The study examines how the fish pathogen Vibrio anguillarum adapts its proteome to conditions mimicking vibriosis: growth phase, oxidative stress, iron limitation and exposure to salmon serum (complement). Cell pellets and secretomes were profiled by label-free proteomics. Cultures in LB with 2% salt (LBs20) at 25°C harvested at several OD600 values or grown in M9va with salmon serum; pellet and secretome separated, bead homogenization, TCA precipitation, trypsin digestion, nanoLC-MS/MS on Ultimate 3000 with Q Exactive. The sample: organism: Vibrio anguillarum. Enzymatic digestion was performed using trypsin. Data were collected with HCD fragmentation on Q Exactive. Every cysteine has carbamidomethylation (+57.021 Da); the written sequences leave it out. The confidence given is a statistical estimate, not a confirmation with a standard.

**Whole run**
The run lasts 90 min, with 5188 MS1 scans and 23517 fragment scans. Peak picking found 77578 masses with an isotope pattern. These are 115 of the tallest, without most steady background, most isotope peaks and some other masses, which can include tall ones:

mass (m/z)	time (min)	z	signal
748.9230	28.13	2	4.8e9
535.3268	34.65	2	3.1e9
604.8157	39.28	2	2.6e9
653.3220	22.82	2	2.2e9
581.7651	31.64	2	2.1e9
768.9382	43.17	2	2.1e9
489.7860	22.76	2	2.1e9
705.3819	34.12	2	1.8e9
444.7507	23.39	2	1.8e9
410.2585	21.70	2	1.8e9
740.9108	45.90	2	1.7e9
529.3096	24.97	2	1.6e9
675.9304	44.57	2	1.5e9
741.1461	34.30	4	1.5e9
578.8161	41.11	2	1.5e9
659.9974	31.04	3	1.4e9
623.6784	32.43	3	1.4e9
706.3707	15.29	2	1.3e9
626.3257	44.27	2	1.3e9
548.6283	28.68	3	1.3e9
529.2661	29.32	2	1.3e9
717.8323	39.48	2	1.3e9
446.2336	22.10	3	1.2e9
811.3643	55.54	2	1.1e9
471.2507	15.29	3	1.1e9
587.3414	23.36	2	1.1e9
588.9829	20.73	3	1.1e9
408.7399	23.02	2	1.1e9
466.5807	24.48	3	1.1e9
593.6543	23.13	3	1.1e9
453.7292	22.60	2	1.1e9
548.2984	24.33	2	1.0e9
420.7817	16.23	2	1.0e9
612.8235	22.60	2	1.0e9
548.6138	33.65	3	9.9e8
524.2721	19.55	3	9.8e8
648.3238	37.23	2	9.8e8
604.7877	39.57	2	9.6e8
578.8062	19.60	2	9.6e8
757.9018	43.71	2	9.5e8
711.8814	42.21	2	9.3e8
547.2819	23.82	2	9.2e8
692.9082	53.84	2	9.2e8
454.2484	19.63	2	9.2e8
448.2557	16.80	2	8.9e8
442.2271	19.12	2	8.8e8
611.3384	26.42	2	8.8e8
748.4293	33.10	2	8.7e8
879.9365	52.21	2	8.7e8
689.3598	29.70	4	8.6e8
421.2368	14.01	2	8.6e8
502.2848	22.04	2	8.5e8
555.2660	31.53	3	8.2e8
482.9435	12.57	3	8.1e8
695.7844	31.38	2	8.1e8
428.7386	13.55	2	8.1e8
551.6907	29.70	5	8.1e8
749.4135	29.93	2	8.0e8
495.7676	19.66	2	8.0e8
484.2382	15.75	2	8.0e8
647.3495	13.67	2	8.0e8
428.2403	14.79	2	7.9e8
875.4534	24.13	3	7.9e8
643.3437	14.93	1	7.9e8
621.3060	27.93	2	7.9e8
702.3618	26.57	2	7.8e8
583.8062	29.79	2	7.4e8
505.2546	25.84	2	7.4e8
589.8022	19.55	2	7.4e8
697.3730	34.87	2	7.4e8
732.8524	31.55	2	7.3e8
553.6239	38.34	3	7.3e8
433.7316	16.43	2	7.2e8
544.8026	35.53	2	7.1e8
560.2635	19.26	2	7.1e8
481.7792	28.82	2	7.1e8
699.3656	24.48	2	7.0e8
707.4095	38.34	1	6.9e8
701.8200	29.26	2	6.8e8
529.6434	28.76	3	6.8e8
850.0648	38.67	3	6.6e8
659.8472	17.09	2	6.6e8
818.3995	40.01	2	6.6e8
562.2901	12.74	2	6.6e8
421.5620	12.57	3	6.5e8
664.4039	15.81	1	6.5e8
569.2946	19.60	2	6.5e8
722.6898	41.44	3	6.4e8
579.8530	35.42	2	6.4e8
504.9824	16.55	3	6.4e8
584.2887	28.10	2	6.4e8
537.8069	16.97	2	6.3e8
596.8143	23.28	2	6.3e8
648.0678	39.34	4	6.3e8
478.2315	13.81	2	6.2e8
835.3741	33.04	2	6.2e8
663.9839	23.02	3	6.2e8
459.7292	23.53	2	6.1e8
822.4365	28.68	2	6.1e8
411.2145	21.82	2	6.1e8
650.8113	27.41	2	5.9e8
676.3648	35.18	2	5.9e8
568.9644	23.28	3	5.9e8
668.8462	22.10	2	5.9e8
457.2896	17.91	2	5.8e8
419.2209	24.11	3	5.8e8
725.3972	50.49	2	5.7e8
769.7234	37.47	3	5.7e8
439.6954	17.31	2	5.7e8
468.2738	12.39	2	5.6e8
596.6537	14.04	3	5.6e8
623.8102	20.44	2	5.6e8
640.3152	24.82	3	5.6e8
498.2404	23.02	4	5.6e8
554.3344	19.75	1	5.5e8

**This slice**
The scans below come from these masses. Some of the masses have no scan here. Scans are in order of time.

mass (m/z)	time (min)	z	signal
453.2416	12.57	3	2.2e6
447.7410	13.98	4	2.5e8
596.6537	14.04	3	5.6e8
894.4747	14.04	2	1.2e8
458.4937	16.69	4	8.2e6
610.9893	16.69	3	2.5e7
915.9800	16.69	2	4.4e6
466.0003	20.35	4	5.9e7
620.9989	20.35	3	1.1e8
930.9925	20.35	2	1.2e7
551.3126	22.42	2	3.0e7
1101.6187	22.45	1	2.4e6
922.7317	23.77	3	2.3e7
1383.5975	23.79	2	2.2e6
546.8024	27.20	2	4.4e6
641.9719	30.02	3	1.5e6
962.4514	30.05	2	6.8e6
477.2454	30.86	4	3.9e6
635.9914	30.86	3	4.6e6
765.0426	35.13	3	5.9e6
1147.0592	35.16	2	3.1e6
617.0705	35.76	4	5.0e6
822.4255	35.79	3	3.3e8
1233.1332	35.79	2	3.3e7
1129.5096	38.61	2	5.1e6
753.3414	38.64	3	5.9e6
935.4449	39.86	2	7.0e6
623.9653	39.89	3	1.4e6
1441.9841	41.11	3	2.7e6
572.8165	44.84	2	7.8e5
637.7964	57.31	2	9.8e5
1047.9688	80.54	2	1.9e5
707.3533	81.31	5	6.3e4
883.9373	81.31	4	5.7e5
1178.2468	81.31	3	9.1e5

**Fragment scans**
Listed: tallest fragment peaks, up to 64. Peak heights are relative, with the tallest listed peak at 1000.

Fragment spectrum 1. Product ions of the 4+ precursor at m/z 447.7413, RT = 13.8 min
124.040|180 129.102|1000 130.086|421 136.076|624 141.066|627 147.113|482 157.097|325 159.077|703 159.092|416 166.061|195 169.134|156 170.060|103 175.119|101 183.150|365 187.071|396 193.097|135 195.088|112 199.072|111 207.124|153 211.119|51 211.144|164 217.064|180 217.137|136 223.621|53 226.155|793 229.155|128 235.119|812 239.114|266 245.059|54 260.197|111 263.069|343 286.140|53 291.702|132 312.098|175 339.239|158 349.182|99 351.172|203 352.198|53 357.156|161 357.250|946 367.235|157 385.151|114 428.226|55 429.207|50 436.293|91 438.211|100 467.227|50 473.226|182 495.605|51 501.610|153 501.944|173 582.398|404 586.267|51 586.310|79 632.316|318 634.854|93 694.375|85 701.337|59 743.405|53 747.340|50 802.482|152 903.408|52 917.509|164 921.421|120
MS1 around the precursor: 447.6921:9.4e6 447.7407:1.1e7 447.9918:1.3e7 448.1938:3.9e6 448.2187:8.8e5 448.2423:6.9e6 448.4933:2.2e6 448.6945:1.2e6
Peak annotations:
a2: 129.102
y3: 357.250
imm Y: 136.076
y1: 147.113
y1-NH3: 130.086
y5: 582.398
b2: 157.097
internal PHTH: 473.226
y13(3+) 13C: 501.944
y8: 917.509
y3-H2O: 339.239
y13(3+): 501.610
y7: 802.482
y5(2+): 291.702
y2: 260.197
y11(2+): 634.854
internal PKPL: 436.293
y12-H2O(2+): 694.375
internal PHTHL: 586.310
internal PHTHLD: 701.337
b3: 286.140
internal THL: 352.198
internal THLD: 467.227
Proposed sequence: VGEPHTHLDGYPKPLK
P(correct): 99%

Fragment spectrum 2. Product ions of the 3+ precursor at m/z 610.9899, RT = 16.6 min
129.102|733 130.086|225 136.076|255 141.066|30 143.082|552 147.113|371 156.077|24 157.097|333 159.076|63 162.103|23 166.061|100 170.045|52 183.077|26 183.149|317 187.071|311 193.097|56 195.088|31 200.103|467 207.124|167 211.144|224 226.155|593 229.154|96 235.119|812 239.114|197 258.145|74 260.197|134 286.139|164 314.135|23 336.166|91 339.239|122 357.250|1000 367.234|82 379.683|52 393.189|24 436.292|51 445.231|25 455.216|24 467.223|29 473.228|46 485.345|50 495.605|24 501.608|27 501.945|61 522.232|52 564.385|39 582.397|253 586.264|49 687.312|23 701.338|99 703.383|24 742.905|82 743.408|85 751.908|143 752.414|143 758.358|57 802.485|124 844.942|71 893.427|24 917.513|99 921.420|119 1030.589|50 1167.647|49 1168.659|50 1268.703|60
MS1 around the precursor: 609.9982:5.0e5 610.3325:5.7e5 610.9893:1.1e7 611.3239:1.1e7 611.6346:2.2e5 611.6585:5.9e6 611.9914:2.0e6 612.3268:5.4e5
Compared with scan 1, this peptide measures about 43.01 Da heavier. The peaks in common include that scan's y1, y2, y3, y5, y7, y8 and y13(3+). Moved by the same mass: scan 1's b2 to 200.103.
Peak annotations:
y3: 357.250
internal PH: 235.119
y1-H2O: 129.102
internal PK: 226.155
b1: 143.082
b2: 200.103
y1: 147.113
internal PL-CO: 183.149
internal GE: 187.071
imm Y: 136.076
y5: 582.397
y1-NH3: 130.086
internal PL: 211.144
internal HT: 239.114
internal PH-CO: 207.124
internal LDG: 286.139
y13(2+) 13C: 752.414
y13(2+): 751.908
y2: 260.197
y7: 802.485
y3-H2O: 339.239
y8: 917.513
internal PHTHLD: 701.338
internal PHT: 336.166
y13-H2O(2+) 13C: 743.408
y13-H2O(2+): 742.905
y15(2+): 844.942
internal GE-CO: 159.076
y11: 1268.703
internal PKPL: 436.292
y4: 485.345
y10 13C: 1168.659
y9: 1030.589
y10: 1167.647
internal PHTH: 473.228
internal THLD: 467.223
y13(3+): 501.608
y12(2+): 703.383
Proposed sequence: (carb)-VGEPHTHLDGYPKPLK
P(correct): 85%

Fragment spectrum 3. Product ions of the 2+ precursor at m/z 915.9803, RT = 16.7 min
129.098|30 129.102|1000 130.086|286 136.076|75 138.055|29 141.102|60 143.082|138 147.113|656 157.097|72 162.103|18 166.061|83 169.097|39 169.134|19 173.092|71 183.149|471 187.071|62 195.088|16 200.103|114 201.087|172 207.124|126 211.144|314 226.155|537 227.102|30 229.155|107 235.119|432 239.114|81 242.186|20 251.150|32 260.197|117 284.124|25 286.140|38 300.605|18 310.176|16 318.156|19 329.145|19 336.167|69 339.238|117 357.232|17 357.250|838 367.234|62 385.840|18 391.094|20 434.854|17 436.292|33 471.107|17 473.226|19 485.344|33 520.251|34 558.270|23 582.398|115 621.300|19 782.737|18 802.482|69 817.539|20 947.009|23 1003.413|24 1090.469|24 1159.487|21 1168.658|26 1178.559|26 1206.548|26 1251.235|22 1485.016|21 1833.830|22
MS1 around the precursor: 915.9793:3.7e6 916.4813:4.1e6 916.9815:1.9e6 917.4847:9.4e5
Same neutral mass and time as scan 2, whose b2, y2, y3, y4, y5 and y7 recur. So it is probably the same peptide, though this scan can't settle it alone.
Peak annotations: no assignments
Proposed sequence: no confident match

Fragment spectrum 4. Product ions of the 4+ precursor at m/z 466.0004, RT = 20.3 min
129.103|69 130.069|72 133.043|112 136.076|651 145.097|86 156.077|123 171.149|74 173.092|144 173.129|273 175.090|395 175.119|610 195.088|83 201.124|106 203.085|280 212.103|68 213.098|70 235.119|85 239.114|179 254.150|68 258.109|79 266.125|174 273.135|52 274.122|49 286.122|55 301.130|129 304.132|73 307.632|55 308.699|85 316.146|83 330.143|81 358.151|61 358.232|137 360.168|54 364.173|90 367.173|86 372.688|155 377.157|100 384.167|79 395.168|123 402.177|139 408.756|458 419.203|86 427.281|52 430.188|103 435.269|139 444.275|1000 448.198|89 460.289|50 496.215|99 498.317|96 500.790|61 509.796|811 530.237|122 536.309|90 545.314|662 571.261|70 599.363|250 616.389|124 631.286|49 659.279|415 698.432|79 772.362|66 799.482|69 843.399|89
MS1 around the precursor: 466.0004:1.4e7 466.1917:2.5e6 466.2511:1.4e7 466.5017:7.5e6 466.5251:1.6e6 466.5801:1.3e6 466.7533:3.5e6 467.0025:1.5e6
Peak annotations:
y8(2+): 444.275
y9(2+): 509.796
y10(2+): 545.314
imm Y: 136.076
y1: 175.119
y7(2+): 408.756
b5: 659.279
internal AM-CO: 175.090
internal AM: 203.085
internal TV-CO: 173.129
y5-NH3: 599.363
internal TH: 239.114
internal HQ: 266.125
internal AT: 173.092
b3: 402.177
y8-H2O(2+): 435.269
y6(2+): 358.232
y5: 616.389
internal HQE: 395.168
b4: 530.237
internal TV: 201.124
internal HQE-H2O: 377.157
internal THQE: 496.215
y4-NH3: 498.317
y10-H2O(2+): 536.309
b7: 843.399
internal THQ: 367.173
internal AT-CO: 145.097
y5(2+): 308.699
b5(2+): 330.143
y6-NH3: 698.432
b3-H2O: 384.167
internal QE: 258.109
internal MAT: 304.132
y7-NH3: 799.482
b6: 772.362
y9-H2O(2+): 500.790
internal MAT-H2O: 286.122
y3-NH3: 427.281
a5: 631.286
internal AMA: 274.122
Proposed sequence: YTHQEIAMATVTALRR
P(correct): 99%

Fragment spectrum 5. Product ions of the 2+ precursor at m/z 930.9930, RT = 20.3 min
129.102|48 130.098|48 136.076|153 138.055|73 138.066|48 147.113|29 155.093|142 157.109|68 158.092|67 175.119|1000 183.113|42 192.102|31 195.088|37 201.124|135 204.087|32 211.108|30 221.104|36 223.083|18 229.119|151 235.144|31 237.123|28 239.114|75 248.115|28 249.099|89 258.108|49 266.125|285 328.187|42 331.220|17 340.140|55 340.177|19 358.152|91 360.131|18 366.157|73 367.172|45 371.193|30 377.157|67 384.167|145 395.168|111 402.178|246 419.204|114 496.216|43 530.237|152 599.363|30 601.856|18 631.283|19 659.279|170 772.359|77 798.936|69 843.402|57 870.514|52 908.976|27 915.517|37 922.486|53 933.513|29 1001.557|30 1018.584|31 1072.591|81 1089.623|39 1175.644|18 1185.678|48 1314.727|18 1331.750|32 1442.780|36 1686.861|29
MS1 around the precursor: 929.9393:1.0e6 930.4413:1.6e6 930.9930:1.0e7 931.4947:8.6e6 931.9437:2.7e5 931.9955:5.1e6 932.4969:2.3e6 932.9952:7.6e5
The same neutral mass as scan 4, in a different charge state and at about the same time. Recurring here: that scan's b3, b4, b5, b6, b7 and y1.
Peak annotations:
y1: 175.119
internal HQ: 266.125
b3: 402.178
b5: 659.279
imm Y: 136.076
b4: 530.237
b3-H2O: 384.167
internal TV: 201.124
internal HQE: 395.168
y10-NH3: 1072.591
b6: 772.359
internal TH: 239.114
y14(2+): 798.936
y1-H2O: 157.109
internal HQE-H2O: 377.157
y1-NH3: 158.092
b7: 843.402
precursor-NH3(2+): 922.486
y8-NH3: 870.514
internal QE: 258.108
y11-NH3: 1185.678
internal THQ: 367.172
internal THQE: 496.216
internal TV-H2O: 183.113
y10: 1089.623
y13-NH3: 1442.780
internal TH-H2O: 221.104
y12: 1331.750
y9: 1018.584
internal QEI: 371.193
y5-NH3: 599.363
y9-NH3: 1001.557
b15: 1686.861
a2: 237.123
a5: 631.283
y12-NH3: 1314.727
y11(2+): 601.856
y2: 331.220
Proposed sequence: YTHQEIAMATVTALRR
P(correct): 99%

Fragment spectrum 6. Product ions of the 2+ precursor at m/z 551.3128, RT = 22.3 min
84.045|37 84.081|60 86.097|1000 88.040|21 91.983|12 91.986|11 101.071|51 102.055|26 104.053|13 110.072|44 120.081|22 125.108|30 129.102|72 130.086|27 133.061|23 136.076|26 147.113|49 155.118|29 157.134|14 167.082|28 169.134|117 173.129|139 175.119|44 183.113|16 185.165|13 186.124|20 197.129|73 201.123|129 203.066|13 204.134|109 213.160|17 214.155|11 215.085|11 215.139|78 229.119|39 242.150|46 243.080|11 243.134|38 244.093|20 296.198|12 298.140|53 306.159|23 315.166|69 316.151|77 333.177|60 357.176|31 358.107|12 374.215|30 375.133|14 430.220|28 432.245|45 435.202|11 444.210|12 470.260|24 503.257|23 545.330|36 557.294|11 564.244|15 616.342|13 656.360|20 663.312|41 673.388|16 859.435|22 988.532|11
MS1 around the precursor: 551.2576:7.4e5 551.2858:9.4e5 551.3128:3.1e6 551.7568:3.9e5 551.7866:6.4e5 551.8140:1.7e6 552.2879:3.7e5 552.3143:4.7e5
Peak annotations:
imm L/I: 86.097
a2: 173.129
b2: 201.123
y2: 204.134
b3: 316.151
y1-H2O: 129.102
y3-H2O: 315.166
imm K-NH3: 84.081
y3: 333.177
b3-H2O: 298.140
imm Q: 101.071
y1: 147.113
internal LQ: 242.150
y4: 432.245
internal DL: 229.119
imm E-H2O: 84.045
y5: 545.330
internal DLQ: 357.176
y1-NH3: 130.086
imm E: 102.055
internal DLQL: 470.260
imm D: 88.040
y6-NH3: 656.360
y2-H2O: 186.124
internal LV: 213.160
y6: 673.388
b2-H2O: 183.113
internal SD: 203.066
internal LV-CO: 185.165
internal SDLQ: 444.210
internal LQ-CO: 214.155
b5: 557.294
y9: 988.532
Proposed sequence: LSDLQLVEGK
P(correct): 99%

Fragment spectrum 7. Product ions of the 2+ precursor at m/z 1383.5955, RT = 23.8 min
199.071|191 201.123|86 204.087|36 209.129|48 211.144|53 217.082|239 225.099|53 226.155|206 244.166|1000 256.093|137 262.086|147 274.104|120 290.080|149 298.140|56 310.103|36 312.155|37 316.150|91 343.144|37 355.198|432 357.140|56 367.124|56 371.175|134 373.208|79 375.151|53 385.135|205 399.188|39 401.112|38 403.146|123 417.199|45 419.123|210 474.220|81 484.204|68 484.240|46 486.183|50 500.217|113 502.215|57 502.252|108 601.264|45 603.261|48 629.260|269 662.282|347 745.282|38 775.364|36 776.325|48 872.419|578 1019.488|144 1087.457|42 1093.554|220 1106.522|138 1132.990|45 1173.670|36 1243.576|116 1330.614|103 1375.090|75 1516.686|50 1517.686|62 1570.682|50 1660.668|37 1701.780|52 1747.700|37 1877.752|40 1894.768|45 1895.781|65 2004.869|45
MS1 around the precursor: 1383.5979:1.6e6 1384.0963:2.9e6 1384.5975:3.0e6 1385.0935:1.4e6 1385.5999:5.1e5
Peak annotations:
y2: 244.166
y7: 872.419
y3-H2O: 355.198
y5: 662.282
internal PICEE: 629.260
internal ES: 217.082
internal CEE: 419.123
y2-H2O: 226.155
b4-H2O: 385.135
internal ES-H2O: 199.071
internal CE: 290.080
internal TC: 262.086
y8: 1019.488
y9: 1106.522
b3-H2O: 256.093
internal PIC: 371.175
b4: 403.146
b3: 274.104
y10: 1243.576
internal PICE: 500.217
y4: 502.252
y11: 1330.614
internal SEV: 316.150
internal VT: 201.123
a5: 474.220
y3: 373.208
precursor-NH3(2+): 1375.090
b5-H2O: 484.204
b17 13C: 1895.781
y12 13C: 1517.686
b5: 502.215
internal SEV-H2O: 298.140
internal SH: 225.099
a4: 375.151
internal PI: 211.144
y14: 1701.780
y12: 1516.686
b6: 603.261
y4-H2O: 484.240
b17: 1894.768
internal SEVT: 417.199
b17-NH3: 1877.752
internal CEE-H2O: 401.112
b7-H2O: 745.282
b16: 1747.700
b15: 1660.668
y6: 775.364
Proposed sequence: GESEVTCSTNGQWSHSFPICEEPK
P(correct): 99%

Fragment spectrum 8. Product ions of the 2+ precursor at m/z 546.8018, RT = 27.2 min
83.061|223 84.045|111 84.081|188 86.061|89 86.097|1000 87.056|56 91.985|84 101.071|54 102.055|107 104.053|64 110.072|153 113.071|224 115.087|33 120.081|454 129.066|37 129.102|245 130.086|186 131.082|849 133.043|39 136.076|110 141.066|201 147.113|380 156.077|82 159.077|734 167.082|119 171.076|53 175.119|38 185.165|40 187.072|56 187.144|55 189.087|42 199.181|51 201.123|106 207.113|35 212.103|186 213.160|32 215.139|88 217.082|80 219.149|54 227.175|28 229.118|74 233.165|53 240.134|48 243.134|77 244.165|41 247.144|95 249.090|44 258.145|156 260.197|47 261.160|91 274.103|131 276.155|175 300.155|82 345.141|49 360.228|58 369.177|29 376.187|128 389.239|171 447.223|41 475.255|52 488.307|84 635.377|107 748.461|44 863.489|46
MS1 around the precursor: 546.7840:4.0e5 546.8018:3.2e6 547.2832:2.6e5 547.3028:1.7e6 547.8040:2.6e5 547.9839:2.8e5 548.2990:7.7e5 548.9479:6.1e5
Peak annotations:
imm L/I: 86.097
a2: 131.082
b2: 159.077
imm F: 120.081
y1: 147.113
y1-H2O: 129.102
b2-H2O: 141.066
imm K-NH3: 84.081
b3-H2O: 212.103
y1-NH3: 130.086
y2: 276.155
y3: 389.239
y2-H2O: 258.145
internal SAD: 274.103
internal DLF: 376.187
imm E-H2O: 84.045
imm E: 102.055
y5: 635.377
internal DL-CO: 201.123
internal FV: 247.144
internal LF: 261.160
internal IE-CO: 215.139
y4: 488.307
internal ADL: 300.155
internal IE: 243.134
internal DL: 229.118
internal LFV: 360.228
internal AD: 187.072
internal FV-CO: 219.149
internal LF-CO: 233.165
internal DLFV: 475.255
b4: 345.141
y7: 863.489
y6: 748.461
internal ADLF: 447.223
internal VI-CO: 185.165
internal VI: 213.160
Proposed sequence: ASADLFVIEK
P(correct): 99%

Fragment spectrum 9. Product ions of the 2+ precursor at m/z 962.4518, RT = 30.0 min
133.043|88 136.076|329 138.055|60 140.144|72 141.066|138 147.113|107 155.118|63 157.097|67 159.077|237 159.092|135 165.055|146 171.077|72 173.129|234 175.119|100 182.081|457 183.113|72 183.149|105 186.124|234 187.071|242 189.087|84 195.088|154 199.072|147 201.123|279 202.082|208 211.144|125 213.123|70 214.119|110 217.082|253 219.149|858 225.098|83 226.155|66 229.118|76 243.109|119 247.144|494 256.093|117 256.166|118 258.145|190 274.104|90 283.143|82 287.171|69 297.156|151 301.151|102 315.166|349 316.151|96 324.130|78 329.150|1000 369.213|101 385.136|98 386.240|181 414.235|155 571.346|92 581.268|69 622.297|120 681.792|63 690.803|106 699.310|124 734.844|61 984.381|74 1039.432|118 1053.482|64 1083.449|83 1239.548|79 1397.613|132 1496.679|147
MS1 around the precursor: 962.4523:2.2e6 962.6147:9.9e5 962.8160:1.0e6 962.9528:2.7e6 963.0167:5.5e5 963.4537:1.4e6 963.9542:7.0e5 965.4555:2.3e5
Peak annotations:
y2: 329.150
y1: 182.081
b3: 315.166
imm Y: 136.076
b2: 201.123
a2: 173.129
internal TGV: 258.145
a4: 386.240
b4: 414.235
b3-H2O: 297.156
b14: 1496.679
b13: 1397.613
b13(2+): 699.310
internal GVV: 256.166
b13-NH3(2+): 690.803
internal SNV: 301.151
internal SNV-H2O: 283.143
b11: 1239.548
internal EHG: 324.130
b2-H2O: 183.113
a3: 287.171
b9: 1053.482
Proposed sequence: LSNVNQMEHGETGVVFY
P(correct): 99%

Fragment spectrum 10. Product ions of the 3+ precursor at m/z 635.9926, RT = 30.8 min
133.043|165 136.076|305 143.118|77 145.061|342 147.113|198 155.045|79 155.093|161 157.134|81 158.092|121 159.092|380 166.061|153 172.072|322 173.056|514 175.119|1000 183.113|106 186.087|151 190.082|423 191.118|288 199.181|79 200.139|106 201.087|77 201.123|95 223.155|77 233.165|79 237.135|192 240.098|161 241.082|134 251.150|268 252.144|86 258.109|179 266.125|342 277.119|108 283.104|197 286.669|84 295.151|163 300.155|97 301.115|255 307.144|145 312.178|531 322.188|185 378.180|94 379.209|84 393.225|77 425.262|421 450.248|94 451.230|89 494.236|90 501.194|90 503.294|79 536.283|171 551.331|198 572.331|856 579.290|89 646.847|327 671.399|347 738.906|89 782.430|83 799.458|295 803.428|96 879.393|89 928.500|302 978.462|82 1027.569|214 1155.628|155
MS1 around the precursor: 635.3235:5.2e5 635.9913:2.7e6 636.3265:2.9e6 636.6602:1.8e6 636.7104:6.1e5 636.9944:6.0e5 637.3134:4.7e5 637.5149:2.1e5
Peak annotations:
y1: 175.119
y4: 572.331
y2: 312.178
b2: 173.056
y3: 425.262
y5: 671.399
internal HQ: 266.125
a2: 145.061
y10(2+): 646.847
y7: 928.500
y6: 799.458
internal IH: 251.150
b3: 301.115
y8: 1027.569
b3-H2O: 283.104
internal AIH: 322.188
internal QE: 258.109
y2-NH3: 295.151
internal QE-H2O: 240.098
y9: 1155.628
internal GQ: 186.087
y1-NH3: 158.092
y13(2+): 803.428
internal AIHQ: 450.248
b5: 501.194
internal HQVE: 494.236
internal EAIH: 451.230
b8: 879.393
y12(2+): 738.906
y4(2+): 286.669
internal IHQ: 379.209
y6-NH3: 782.430
b9: 978.462
b2-H2O: 155.045
internal IH-CO: 223.155
internal EA: 201.087
Proposed sequence: DGQEAIHQVEQVFIHR
P(correct): 99%

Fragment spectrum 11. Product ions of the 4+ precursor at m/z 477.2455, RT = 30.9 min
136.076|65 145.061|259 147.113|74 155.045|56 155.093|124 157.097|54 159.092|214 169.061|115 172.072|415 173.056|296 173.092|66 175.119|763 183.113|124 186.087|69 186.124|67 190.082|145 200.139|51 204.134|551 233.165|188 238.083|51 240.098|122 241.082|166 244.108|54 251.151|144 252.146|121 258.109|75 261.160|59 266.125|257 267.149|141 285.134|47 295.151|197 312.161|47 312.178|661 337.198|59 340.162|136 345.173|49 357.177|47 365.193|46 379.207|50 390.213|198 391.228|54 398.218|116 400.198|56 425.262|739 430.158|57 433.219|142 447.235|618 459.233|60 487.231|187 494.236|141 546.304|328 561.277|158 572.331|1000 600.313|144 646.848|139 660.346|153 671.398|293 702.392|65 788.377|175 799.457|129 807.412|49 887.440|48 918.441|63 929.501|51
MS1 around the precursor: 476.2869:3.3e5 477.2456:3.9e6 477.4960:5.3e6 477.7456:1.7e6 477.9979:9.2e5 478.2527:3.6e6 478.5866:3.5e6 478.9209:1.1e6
The same neutral mass as scan 10, at another charge and at about the same time. The peaks in common include that scan's b2, y1, y2, y3, y4, y5, y6 and y10(2+).
Peak annotations:
y4: 572.331
y1: 175.119
y3: 425.262
y2: 312.178
b2: 173.056
y5: 671.398
a2: 145.061
internal HQ: 266.125
y2-NH3: 295.151
internal FI-CO: 233.165
internal IH: 251.151
internal HQVE: 494.236
y10(2+): 646.848
y6: 799.457
internal QE-H2O: 240.098
internal FIH: 398.218
internal QE: 258.109
internal GQ: 186.087
internal FI: 261.160
b4: 430.158
b2-H2O: 155.045
internal IHQ: 379.207
internal QVE: 357.177
internal HQV: 365.193
Proposed sequence: DGQEAIHQVEQVFIHR
P(correct): 99%

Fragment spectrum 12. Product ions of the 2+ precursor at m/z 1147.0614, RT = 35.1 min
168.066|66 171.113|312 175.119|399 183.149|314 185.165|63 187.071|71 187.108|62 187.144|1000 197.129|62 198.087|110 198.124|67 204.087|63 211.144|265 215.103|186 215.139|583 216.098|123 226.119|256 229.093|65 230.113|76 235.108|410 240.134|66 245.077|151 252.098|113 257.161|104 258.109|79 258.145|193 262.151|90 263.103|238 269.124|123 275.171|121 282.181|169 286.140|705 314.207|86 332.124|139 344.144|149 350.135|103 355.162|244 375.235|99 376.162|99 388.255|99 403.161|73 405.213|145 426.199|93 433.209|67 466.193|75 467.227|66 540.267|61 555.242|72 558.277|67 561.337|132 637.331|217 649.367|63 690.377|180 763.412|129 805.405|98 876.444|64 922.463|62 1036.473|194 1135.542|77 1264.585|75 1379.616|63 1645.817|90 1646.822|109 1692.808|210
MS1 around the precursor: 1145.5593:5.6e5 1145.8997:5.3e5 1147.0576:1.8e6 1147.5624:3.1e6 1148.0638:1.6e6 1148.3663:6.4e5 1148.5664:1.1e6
Peak annotations:
b3: 286.140
b2: 171.113
internal PQE: 355.162
y11-H2O(2+): 637.331
a3: 258.145
a4: 405.213
internal DFS-H2O: 332.124
y6: 763.412
y2: 275.171
y14 13C: 1646.822
y2-H2O: 257.161
internal DFS: 350.135
y3: 388.255
internal NNF: 376.162
internal PQEA: 426.199
y14: 1645.817
internal PQEAE: 555.242
b4: 433.209
y5: 649.367
Proposed sequence: AVDFSQPQEAETQVNNFIQK
P(correct): 90%

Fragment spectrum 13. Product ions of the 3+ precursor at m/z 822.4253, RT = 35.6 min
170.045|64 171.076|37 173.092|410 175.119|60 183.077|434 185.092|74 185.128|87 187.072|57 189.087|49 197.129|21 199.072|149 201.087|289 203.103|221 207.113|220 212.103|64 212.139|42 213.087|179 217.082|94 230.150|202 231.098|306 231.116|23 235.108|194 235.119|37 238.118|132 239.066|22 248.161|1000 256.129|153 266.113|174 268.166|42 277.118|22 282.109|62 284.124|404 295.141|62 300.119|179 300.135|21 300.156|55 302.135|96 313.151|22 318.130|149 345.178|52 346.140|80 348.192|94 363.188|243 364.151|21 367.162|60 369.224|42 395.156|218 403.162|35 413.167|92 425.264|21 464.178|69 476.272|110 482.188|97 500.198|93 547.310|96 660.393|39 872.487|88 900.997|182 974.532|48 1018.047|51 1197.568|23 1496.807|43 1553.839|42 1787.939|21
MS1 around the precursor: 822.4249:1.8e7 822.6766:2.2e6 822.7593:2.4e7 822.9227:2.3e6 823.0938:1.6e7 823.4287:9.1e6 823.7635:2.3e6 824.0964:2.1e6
Peak annotations:
y2: 248.161
b2-H2O: 183.077
a2: 173.092
b3-H2O: 284.124
internal TE: 231.098
b2: 201.087
y3: 363.188
internal TE-CO: 203.103
internal SF-CO: 207.113
y2-H2O: 230.150
internal SF: 235.108
y17(2+): 900.997
internal TE-H2O: 213.087
internal TES-H2O: 300.119
internal PGT: 256.129
internal ES-H2O: 199.072
internal TES: 318.130
internal PGT-H2O: 238.118
y4: 476.272
y5: 547.310
b3: 302.135
internal ES: 217.082
b5-H2O: 500.198
b4-H2O: 413.167
y16(2+): 872.487
internal AI: 185.128
internal ESF-H2O: 346.140
internal GPG: 212.103
internal ALD: 300.156
y3-H2O: 345.178
y19(2+): 1018.047
internal ES-CO: 189.087
y18(2+): 974.532
internal PVA: 268.166
y6: 660.393
internal GPGT: 313.151
internal PV: 197.129
internal ESF: 364.151
Proposed sequence: EATESFGPGTIEYRPVAIALDTK
P(correct): 99%

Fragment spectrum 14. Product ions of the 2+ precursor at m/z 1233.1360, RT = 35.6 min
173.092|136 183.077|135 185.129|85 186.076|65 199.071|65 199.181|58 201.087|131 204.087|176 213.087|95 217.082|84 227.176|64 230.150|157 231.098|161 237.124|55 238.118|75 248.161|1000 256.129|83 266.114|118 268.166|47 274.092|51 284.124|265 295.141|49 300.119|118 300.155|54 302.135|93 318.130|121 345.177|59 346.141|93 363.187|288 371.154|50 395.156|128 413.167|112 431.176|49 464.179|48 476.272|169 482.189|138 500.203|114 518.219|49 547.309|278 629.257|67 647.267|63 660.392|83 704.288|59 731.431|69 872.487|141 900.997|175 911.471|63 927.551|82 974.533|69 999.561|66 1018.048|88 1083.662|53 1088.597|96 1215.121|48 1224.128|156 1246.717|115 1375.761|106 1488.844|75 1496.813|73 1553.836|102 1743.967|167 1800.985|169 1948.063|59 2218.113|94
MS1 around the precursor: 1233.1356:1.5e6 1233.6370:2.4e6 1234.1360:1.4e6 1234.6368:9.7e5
The same neutral mass as scan 13, in a different charge state and at about the same time. Recurring here: that scan's y3, y4, y5, y6, y16(2+), y17(2+), y18(2+) and y19(2+).
Peak annotations:
y2: 248.161
y3: 363.187
y5: 547.309
b3-H2O: 284.124
y17(2+): 900.997
y17: 1800.985
y4: 476.272
y16: 1743.967
internal TE: 231.098
y2-H2O: 230.150
precursor-H2O(2+): 1224.128
y16(2+): 872.487
a2: 173.092
b2-H2O: 183.077
b2: 201.087
internal TES: 318.130
internal TES-H2O: 300.119
y11: 1246.717
b5-H2O: 500.203
b4-H2O: 413.167
y12: 1375.761
internal TE-H2O: 213.087
b21: 2218.113
b3: 302.135
y19(2+): 1018.048
internal AI: 185.129
internal ES: 217.082
internal PGT: 256.129
y6: 660.392
y9: 927.551
y13: 1488.844
internal PGT-H2O: 238.118
y7: 731.431
y18(2+): 974.533
internal ES-H2O: 199.071
b6-H2O: 647.267
b7-H2O: 704.288
y3-H2O: 345.177
y18: 1948.063
internal ALD: 300.155
y10: 1083.662
b4: 431.176
internal PVA: 268.166
Proposed sequence: EATESFGPGTIEYRPVAIALDTK
P(correct): 99%

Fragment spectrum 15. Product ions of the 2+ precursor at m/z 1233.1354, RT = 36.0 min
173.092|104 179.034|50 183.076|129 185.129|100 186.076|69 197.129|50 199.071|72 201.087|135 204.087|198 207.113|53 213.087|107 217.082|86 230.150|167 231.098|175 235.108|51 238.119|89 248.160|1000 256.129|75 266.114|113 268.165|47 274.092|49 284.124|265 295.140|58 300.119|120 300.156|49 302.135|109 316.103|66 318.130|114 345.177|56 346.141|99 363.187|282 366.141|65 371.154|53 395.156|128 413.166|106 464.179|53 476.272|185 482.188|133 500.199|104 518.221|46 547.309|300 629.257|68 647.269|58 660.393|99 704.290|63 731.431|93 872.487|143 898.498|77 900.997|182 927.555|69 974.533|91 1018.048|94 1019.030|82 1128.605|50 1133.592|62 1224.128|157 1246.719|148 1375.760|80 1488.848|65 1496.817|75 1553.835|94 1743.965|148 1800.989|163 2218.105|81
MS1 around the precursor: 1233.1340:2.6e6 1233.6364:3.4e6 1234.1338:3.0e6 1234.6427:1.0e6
Same precursor as scan 14 and at about the same time. Shared peaks include scan 14's y12, y13, y16, y16(2+), y17, y17(2+), y18(2+) and y19(2+).
Peak annotations:
y2: 248.160
y5: 547.309
y3: 363.187
b3-H2O: 284.124
y4: 476.272
y17(2+): 900.997
internal TE: 231.098
y2-H2O: 230.150
y17: 1800.989
precursor-H2O(2+): 1224.128
y16: 1743.965
y11: 1246.719
y16(2+): 872.487
b2: 201.087
b2-H2O: 183.076
internal TES-H2O: 300.119
internal TES: 318.130
b3: 302.135
internal TE-H2O: 213.087
b4-H2O: 413.166
a2: 173.092
b5-H2O: 500.199
internal AI: 185.129
y6: 660.393
y19(2+): 1018.048
y7: 731.431
y18(2+): 974.533
internal PGT-H2O: 238.119
internal ES: 217.082
b21: 2218.105
y12: 1375.760
internal PGT: 256.129
internal ES-H2O: 199.071
y9: 927.555
y13: 1488.848
b7-H2O: 704.290
b6-H2O: 647.269
y3-H2O: 345.177
internal SF-CO: 207.113
internal SF: 235.108
internal PV: 197.129
internal ALD: 300.156
internal PVA: 268.165
Proposed sequence: EATESFGPGTIEYRPVAIALDTK
P(correct): 99%

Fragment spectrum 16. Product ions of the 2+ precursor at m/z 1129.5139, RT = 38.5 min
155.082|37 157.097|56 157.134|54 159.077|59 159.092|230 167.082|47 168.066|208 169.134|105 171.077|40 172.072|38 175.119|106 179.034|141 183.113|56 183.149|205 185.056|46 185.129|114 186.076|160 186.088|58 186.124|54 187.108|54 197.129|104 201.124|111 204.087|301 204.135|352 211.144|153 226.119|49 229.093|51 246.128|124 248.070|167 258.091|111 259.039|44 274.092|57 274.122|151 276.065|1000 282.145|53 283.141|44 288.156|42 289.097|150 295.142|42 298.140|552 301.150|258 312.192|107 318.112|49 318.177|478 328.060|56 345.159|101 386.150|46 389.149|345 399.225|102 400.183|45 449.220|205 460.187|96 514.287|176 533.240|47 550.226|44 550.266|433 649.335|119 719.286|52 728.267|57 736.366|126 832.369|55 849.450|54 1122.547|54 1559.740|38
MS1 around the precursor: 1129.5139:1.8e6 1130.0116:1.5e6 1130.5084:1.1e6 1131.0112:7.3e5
Peak annotations:
b2: 276.065
y3: 318.177
y5: 550.266
y2: 204.135
b3: 389.149
y3-NH3: 301.150
y4: 449.220
a2: 248.070
internal CL: 274.122
y7: 736.366
internal CL-CO: 246.128
y6: 649.335
internal LA: 185.129
internal LS: 201.124
internal CLA: 345.159
b4: 460.187
internal TG: 159.077
internal AN: 186.088
b7-NH3: 728.267
internal LS-H2O: 183.113
y2-H2O: 186.124
y11: 1122.547
y8: 849.450
internal LA-CO: 157.134
y2-NH3: 187.108
internal NN: 229.093
y5-NH3: 533.240
internal NGLD: 400.183
internal SVT: 288.156
internal NG: 172.072
Proposed sequence: DCLANNGLDYTGDLSVTMNGK
P(correct): 99%

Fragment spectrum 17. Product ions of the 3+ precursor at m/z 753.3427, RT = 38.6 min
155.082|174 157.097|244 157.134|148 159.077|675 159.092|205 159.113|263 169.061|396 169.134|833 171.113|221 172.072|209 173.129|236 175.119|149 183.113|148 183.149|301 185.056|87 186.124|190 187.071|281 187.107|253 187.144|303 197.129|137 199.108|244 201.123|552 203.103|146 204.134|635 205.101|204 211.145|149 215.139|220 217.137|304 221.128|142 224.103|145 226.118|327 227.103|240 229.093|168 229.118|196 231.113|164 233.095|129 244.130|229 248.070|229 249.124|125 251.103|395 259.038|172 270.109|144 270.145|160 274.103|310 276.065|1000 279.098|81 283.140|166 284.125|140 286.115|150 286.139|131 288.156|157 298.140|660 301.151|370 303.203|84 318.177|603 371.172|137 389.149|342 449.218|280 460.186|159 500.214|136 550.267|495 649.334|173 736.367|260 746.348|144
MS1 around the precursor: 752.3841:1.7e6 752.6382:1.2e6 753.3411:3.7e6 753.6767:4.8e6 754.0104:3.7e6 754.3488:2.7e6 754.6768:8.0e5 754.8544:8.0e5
The same neutral mass as scan 16, at another charge and at about the same time. Recurring here: that scan's b3, b4, y2, y3, y4, y5, y6 and y7.
Peak annotations:
b2: 276.065
y2: 204.134
y3: 318.177
y5: 550.267
y3-NH3: 301.151
b3: 389.149
internal TGD: 274.103
y4: 449.218
y7: 736.367
y2-NH3: 187.107
a2: 248.070
y2-H2O: 186.124
y6: 649.334
internal SVT-H2O: 270.145
b4: 460.186
internal SVT: 288.156
internal NNG: 286.115
internal GLD: 286.139
Proposed sequence: DCLANNGLDYTGDLSVTMNGK
P(correct): 90%

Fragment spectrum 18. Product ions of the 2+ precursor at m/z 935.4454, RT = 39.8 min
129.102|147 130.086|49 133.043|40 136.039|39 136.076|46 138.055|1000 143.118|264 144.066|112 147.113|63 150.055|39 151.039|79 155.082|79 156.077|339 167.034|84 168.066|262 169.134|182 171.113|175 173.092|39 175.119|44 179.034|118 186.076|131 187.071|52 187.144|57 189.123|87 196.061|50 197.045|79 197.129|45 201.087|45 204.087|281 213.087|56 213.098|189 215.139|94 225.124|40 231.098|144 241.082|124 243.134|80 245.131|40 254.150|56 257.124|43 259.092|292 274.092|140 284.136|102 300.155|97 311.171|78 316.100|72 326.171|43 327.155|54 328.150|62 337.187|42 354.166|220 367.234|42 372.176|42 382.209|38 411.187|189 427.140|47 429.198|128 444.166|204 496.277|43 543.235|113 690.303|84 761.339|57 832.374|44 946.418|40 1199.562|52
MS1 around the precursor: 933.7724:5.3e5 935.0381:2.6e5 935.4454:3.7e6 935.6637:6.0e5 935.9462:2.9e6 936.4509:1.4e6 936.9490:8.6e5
Peak annotations:
y1: 156.077
b2: 259.092
b3-H2O: 354.166
y4: 444.166
b4-H2O: 411.187
y2: 213.098
a2: 231.098
b4: 429.198
b2-H2O: 241.082
y5: 543.235
y3: 284.136
internal ELG: 300.155
y6: 690.303
internal PVN: 311.171
y7: 761.339
internal GPV: 254.150
y12: 1199.562
y8: 832.374
internal NAA: 257.124
b3: 372.176
y9: 946.418
imm C(cam): 133.043
internal PVNA: 382.209
Proposed sequence: EELGIEGPVNAAFVCAGH
P(correct): 99%

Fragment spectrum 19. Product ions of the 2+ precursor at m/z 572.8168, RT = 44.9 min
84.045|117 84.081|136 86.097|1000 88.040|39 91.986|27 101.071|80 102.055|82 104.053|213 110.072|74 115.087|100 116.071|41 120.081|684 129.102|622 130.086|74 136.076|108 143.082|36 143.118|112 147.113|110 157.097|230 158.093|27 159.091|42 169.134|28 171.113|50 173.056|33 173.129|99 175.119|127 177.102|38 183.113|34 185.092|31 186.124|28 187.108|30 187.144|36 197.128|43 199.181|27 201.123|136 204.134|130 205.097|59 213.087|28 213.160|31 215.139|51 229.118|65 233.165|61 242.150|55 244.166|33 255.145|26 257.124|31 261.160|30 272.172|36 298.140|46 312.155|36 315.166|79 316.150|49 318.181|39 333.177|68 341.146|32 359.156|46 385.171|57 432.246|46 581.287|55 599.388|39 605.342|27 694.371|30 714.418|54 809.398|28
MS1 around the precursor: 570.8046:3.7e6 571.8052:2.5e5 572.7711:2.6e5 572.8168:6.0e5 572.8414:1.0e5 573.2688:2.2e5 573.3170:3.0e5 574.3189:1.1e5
Against scan 6, the neutral mass is about 43.01 Da heavier. Shared peaks include scan 6's y1, y2, y3 and y4. Shifted by that mass: that scan's b3 to 359.156.
Peak annotations:
imm L/I: 86.097
a1: 129.102
b1: 157.097
imm K-NH3: 84.081
internal DL-CO: 201.123
y2: 204.134
imm E-H2O: 84.045
y1: 147.113
imm E: 102.055
imm Q: 101.071
y3-H2O: 315.166
y1-NH3: 130.086
y3: 333.177
internal DL: 229.118
internal LQ: 242.150
y3-NH3: 316.150
y4: 432.246
b3: 359.156
imm D: 88.040
b3-H2O: 341.146
internal LV: 213.160
y2-NH3: 187.108
y2-H2O: 186.124
Proposed sequence: (carb)-LSDLQLVEGK
P(correct): 55%

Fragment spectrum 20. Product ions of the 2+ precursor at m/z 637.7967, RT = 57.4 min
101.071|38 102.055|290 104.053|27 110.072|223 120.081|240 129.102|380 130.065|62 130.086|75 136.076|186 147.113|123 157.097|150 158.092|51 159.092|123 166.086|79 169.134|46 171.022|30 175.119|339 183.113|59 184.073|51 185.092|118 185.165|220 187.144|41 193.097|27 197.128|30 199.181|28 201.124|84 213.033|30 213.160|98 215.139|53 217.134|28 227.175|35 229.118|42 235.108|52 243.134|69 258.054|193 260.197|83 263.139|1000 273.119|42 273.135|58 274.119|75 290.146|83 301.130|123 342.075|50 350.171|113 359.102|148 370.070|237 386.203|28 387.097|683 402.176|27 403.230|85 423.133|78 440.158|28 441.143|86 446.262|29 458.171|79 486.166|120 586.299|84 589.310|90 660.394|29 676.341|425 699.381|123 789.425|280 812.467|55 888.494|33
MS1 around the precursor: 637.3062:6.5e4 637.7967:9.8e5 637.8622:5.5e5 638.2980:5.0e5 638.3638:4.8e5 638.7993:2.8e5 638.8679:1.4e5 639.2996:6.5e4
Peak annotations: no assignments
Proposed sequence: unidentified

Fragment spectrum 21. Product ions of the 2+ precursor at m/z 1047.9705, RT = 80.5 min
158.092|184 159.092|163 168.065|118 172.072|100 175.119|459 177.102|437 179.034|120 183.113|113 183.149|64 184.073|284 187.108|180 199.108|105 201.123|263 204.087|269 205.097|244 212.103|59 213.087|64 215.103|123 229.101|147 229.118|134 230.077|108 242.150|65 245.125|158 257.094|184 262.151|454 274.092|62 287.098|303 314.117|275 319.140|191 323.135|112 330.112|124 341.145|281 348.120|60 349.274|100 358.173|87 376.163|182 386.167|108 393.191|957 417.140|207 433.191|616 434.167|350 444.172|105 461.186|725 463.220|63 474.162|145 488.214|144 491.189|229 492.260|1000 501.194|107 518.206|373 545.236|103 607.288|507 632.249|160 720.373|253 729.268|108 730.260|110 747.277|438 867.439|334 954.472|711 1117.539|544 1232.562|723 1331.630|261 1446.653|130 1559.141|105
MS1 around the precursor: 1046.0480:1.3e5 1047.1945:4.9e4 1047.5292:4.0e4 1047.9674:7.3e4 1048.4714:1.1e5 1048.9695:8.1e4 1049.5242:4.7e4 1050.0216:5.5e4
Peak annotations:
y4: 492.260
y3: 393.191
y10: 1232.562
y8: 954.472
y9: 1117.539
y5: 607.288
y1: 175.119
y2: 262.151
b7-NH3: 747.277
internal GF-CO: 177.102
internal FGND: 434.167
y7: 867.439
internal GND: 287.098
internal LD-CO: 201.123
y11: 1331.630
y6: 720.373
internal GF: 205.097
internal FGN: 319.140
y1-NH3: 158.092
y3-NH3: 376.163
internal DV-CO: 187.108
b6-NH3: 632.249
y2-NH3: 245.125
internal LD: 229.118
y12: 1446.653
internal DV: 215.103
internal ND: 230.077
internal GNDV: 386.167
internal NDVD: 444.172
internal GN: 172.072
internal SFLD: 463.220
Proposed sequence: CLGFGNDVDYSFLDVMSR
P(correct): 99%

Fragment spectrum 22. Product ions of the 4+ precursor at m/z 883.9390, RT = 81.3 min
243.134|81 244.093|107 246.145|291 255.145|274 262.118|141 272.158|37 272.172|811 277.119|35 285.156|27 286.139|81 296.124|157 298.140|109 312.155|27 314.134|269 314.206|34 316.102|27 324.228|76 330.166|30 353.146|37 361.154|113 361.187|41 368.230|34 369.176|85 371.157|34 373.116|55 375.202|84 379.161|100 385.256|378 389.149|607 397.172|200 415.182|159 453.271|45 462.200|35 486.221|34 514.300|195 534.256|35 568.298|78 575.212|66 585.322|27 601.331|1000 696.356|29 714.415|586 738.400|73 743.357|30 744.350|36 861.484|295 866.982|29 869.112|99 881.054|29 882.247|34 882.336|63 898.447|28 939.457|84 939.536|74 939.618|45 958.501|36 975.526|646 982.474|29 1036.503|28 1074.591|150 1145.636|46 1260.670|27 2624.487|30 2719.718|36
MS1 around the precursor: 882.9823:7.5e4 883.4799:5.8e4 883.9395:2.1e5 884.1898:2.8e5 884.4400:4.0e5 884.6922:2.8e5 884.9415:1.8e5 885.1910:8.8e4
Peak annotations:
y5: 601.331
y2: 272.172
y8: 975.526
b3: 389.149
y6: 714.415
y3: 385.256
y7: 861.484
y2-NH3: 255.145
internal PDT: 314.134
y4: 514.300
internal PDTT: 415.182
internal PDT-H2O: 296.124
y9: 1074.591
internal NF: 262.118
a3: 361.154
internal DQ: 244.093
internal NFI: 375.202
internal LE: 243.134
internal PLLED: 568.298
internal PLL: 324.228
internal CPD: 373.116
y10: 1145.636
internal PLLE: 453.271
internal VNF: 361.187
y8-NH3: 958.501
internal EF: 277.119
internal EKEF: 534.256
internal FENA: 462.200
y3-NH3: 368.230
internal LEDQ: 486.221
internal ISE: 330.166
internal PLLEDQ: 696.356
internal NAV: 285.156
internal ISE-H2O: 312.155
Proposed sequence: DLCPDTTPLLEDQIEKEFENAVNFISEIPR
P(correct): 90%

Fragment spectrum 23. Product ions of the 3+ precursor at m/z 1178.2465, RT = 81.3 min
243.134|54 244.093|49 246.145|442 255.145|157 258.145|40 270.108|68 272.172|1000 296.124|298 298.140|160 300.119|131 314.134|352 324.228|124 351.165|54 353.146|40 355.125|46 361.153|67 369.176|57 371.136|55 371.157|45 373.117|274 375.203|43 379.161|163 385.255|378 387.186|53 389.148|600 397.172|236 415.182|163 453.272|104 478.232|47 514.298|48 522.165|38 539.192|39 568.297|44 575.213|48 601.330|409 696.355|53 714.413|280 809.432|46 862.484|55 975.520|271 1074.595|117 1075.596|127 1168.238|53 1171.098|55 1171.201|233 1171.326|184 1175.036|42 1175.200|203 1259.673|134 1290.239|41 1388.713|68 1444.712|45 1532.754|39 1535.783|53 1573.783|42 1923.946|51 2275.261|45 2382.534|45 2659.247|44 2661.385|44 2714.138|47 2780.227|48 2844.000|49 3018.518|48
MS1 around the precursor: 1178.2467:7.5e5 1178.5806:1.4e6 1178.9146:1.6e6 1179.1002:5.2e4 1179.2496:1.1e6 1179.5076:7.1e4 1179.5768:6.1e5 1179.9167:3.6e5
Same neutral mass as scan 22, at another charge and at about the same time. The peaks in common include scan 22's b3, y2, y3, y4, y5, y6, y8 and y9.
Peak annotations:
y2: 272.172
b3: 389.148
y5: 601.330
y3: 385.255
internal PDT: 314.134
internal PDT-H2O: 296.124
y6: 714.413
internal CPD: 373.117
y8: 975.520
internal PDTT: 415.182
y2-NH3: 255.145
y11: 1259.673
y9 13C: 1075.596
internal PLL: 324.228
y9: 1074.595
internal PLLE: 453.272
y12: 1388.713
a3: 361.153
internal EKE-H2O: 369.176
b3-H2O: 371.136
internal LE: 243.134
internal PLLEDQ: 696.355
y13: 1535.783
internal EKE: 387.186
internal DQ: 244.093
y4: 514.298
internal PLLED: 568.297
internal NFI: 375.203
internal EK: 258.145
Proposed sequence: DLCPDTTPLLEDQIEKEFENAVNFISEIPR
P(correct): 90%

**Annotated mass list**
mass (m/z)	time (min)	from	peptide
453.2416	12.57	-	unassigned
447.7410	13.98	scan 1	VGEPHTHLDGYPKPLK
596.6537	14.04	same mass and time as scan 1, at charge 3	VGEPHTHLDGYPKPLK
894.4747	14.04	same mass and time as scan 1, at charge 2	VGEPHTHLDGYPKPLK
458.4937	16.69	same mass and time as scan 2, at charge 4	(carb)-VGEPHTHLDGYPKPLK
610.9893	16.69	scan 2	(carb)-VGEPHTHLDGYPKPLK
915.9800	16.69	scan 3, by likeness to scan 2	(carb)-VGEPHTHLDGYPKPLK
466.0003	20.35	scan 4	YTHQEIAMATVTALRR
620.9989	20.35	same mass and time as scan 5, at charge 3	YTHQEIAMATVTALRR
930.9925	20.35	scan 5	YTHQEIAMATVTALRR
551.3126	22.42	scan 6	LSDLQLVEGK
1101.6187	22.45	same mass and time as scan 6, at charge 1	LSDLQLVEGK
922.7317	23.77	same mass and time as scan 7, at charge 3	GESEVTCSTNGQWSHSFPICEEPK
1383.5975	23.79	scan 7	GESEVTCSTNGQWSHSFPICEEPK
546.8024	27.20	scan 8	ASADLFVIEK
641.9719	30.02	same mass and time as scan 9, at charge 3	LSNVNQMEHGETGVVFY
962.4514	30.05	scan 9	LSNVNQMEHGETGVVFY
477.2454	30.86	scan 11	DGQEAIHQVEQVFIHR
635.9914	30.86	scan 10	DGQEAIHQVEQVFIHR
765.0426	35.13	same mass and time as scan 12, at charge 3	AVDFSQPQEAETQVNNFIQK
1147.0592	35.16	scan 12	AVDFSQPQEAETQVNNFIQK
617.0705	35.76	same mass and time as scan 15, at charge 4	EATESFGPGTIEYRPVAIALDTK
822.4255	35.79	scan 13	EATESFGPGTIEYRPVAIALDTK
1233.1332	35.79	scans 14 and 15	EATESFGPGTIEYRPVAIALDTK
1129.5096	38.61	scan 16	DCLANNGLDYTGDLSVTMNGK
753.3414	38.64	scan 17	DCLANNGLDYTGDLSVTMNGK
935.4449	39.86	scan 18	EELGIEGPVNAAFVCAGH
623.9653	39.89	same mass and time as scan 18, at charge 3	EELGIEGPVNAAFVCAGH
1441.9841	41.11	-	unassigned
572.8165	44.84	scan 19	(carb)-LSDLQLVEGK (uncertain)
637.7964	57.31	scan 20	unassigned
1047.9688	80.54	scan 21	CLGFGNDVDYSFLDVMSR
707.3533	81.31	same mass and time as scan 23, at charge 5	DLCPDTTPLLEDQIEKEFENAVNFISEIPR
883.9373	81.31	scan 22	DLCPDTTPLLEDQIEKEFENAVNFISEIPR
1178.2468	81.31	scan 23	DLCPDTTPLLEDQIEKEFENAVNFISEIPR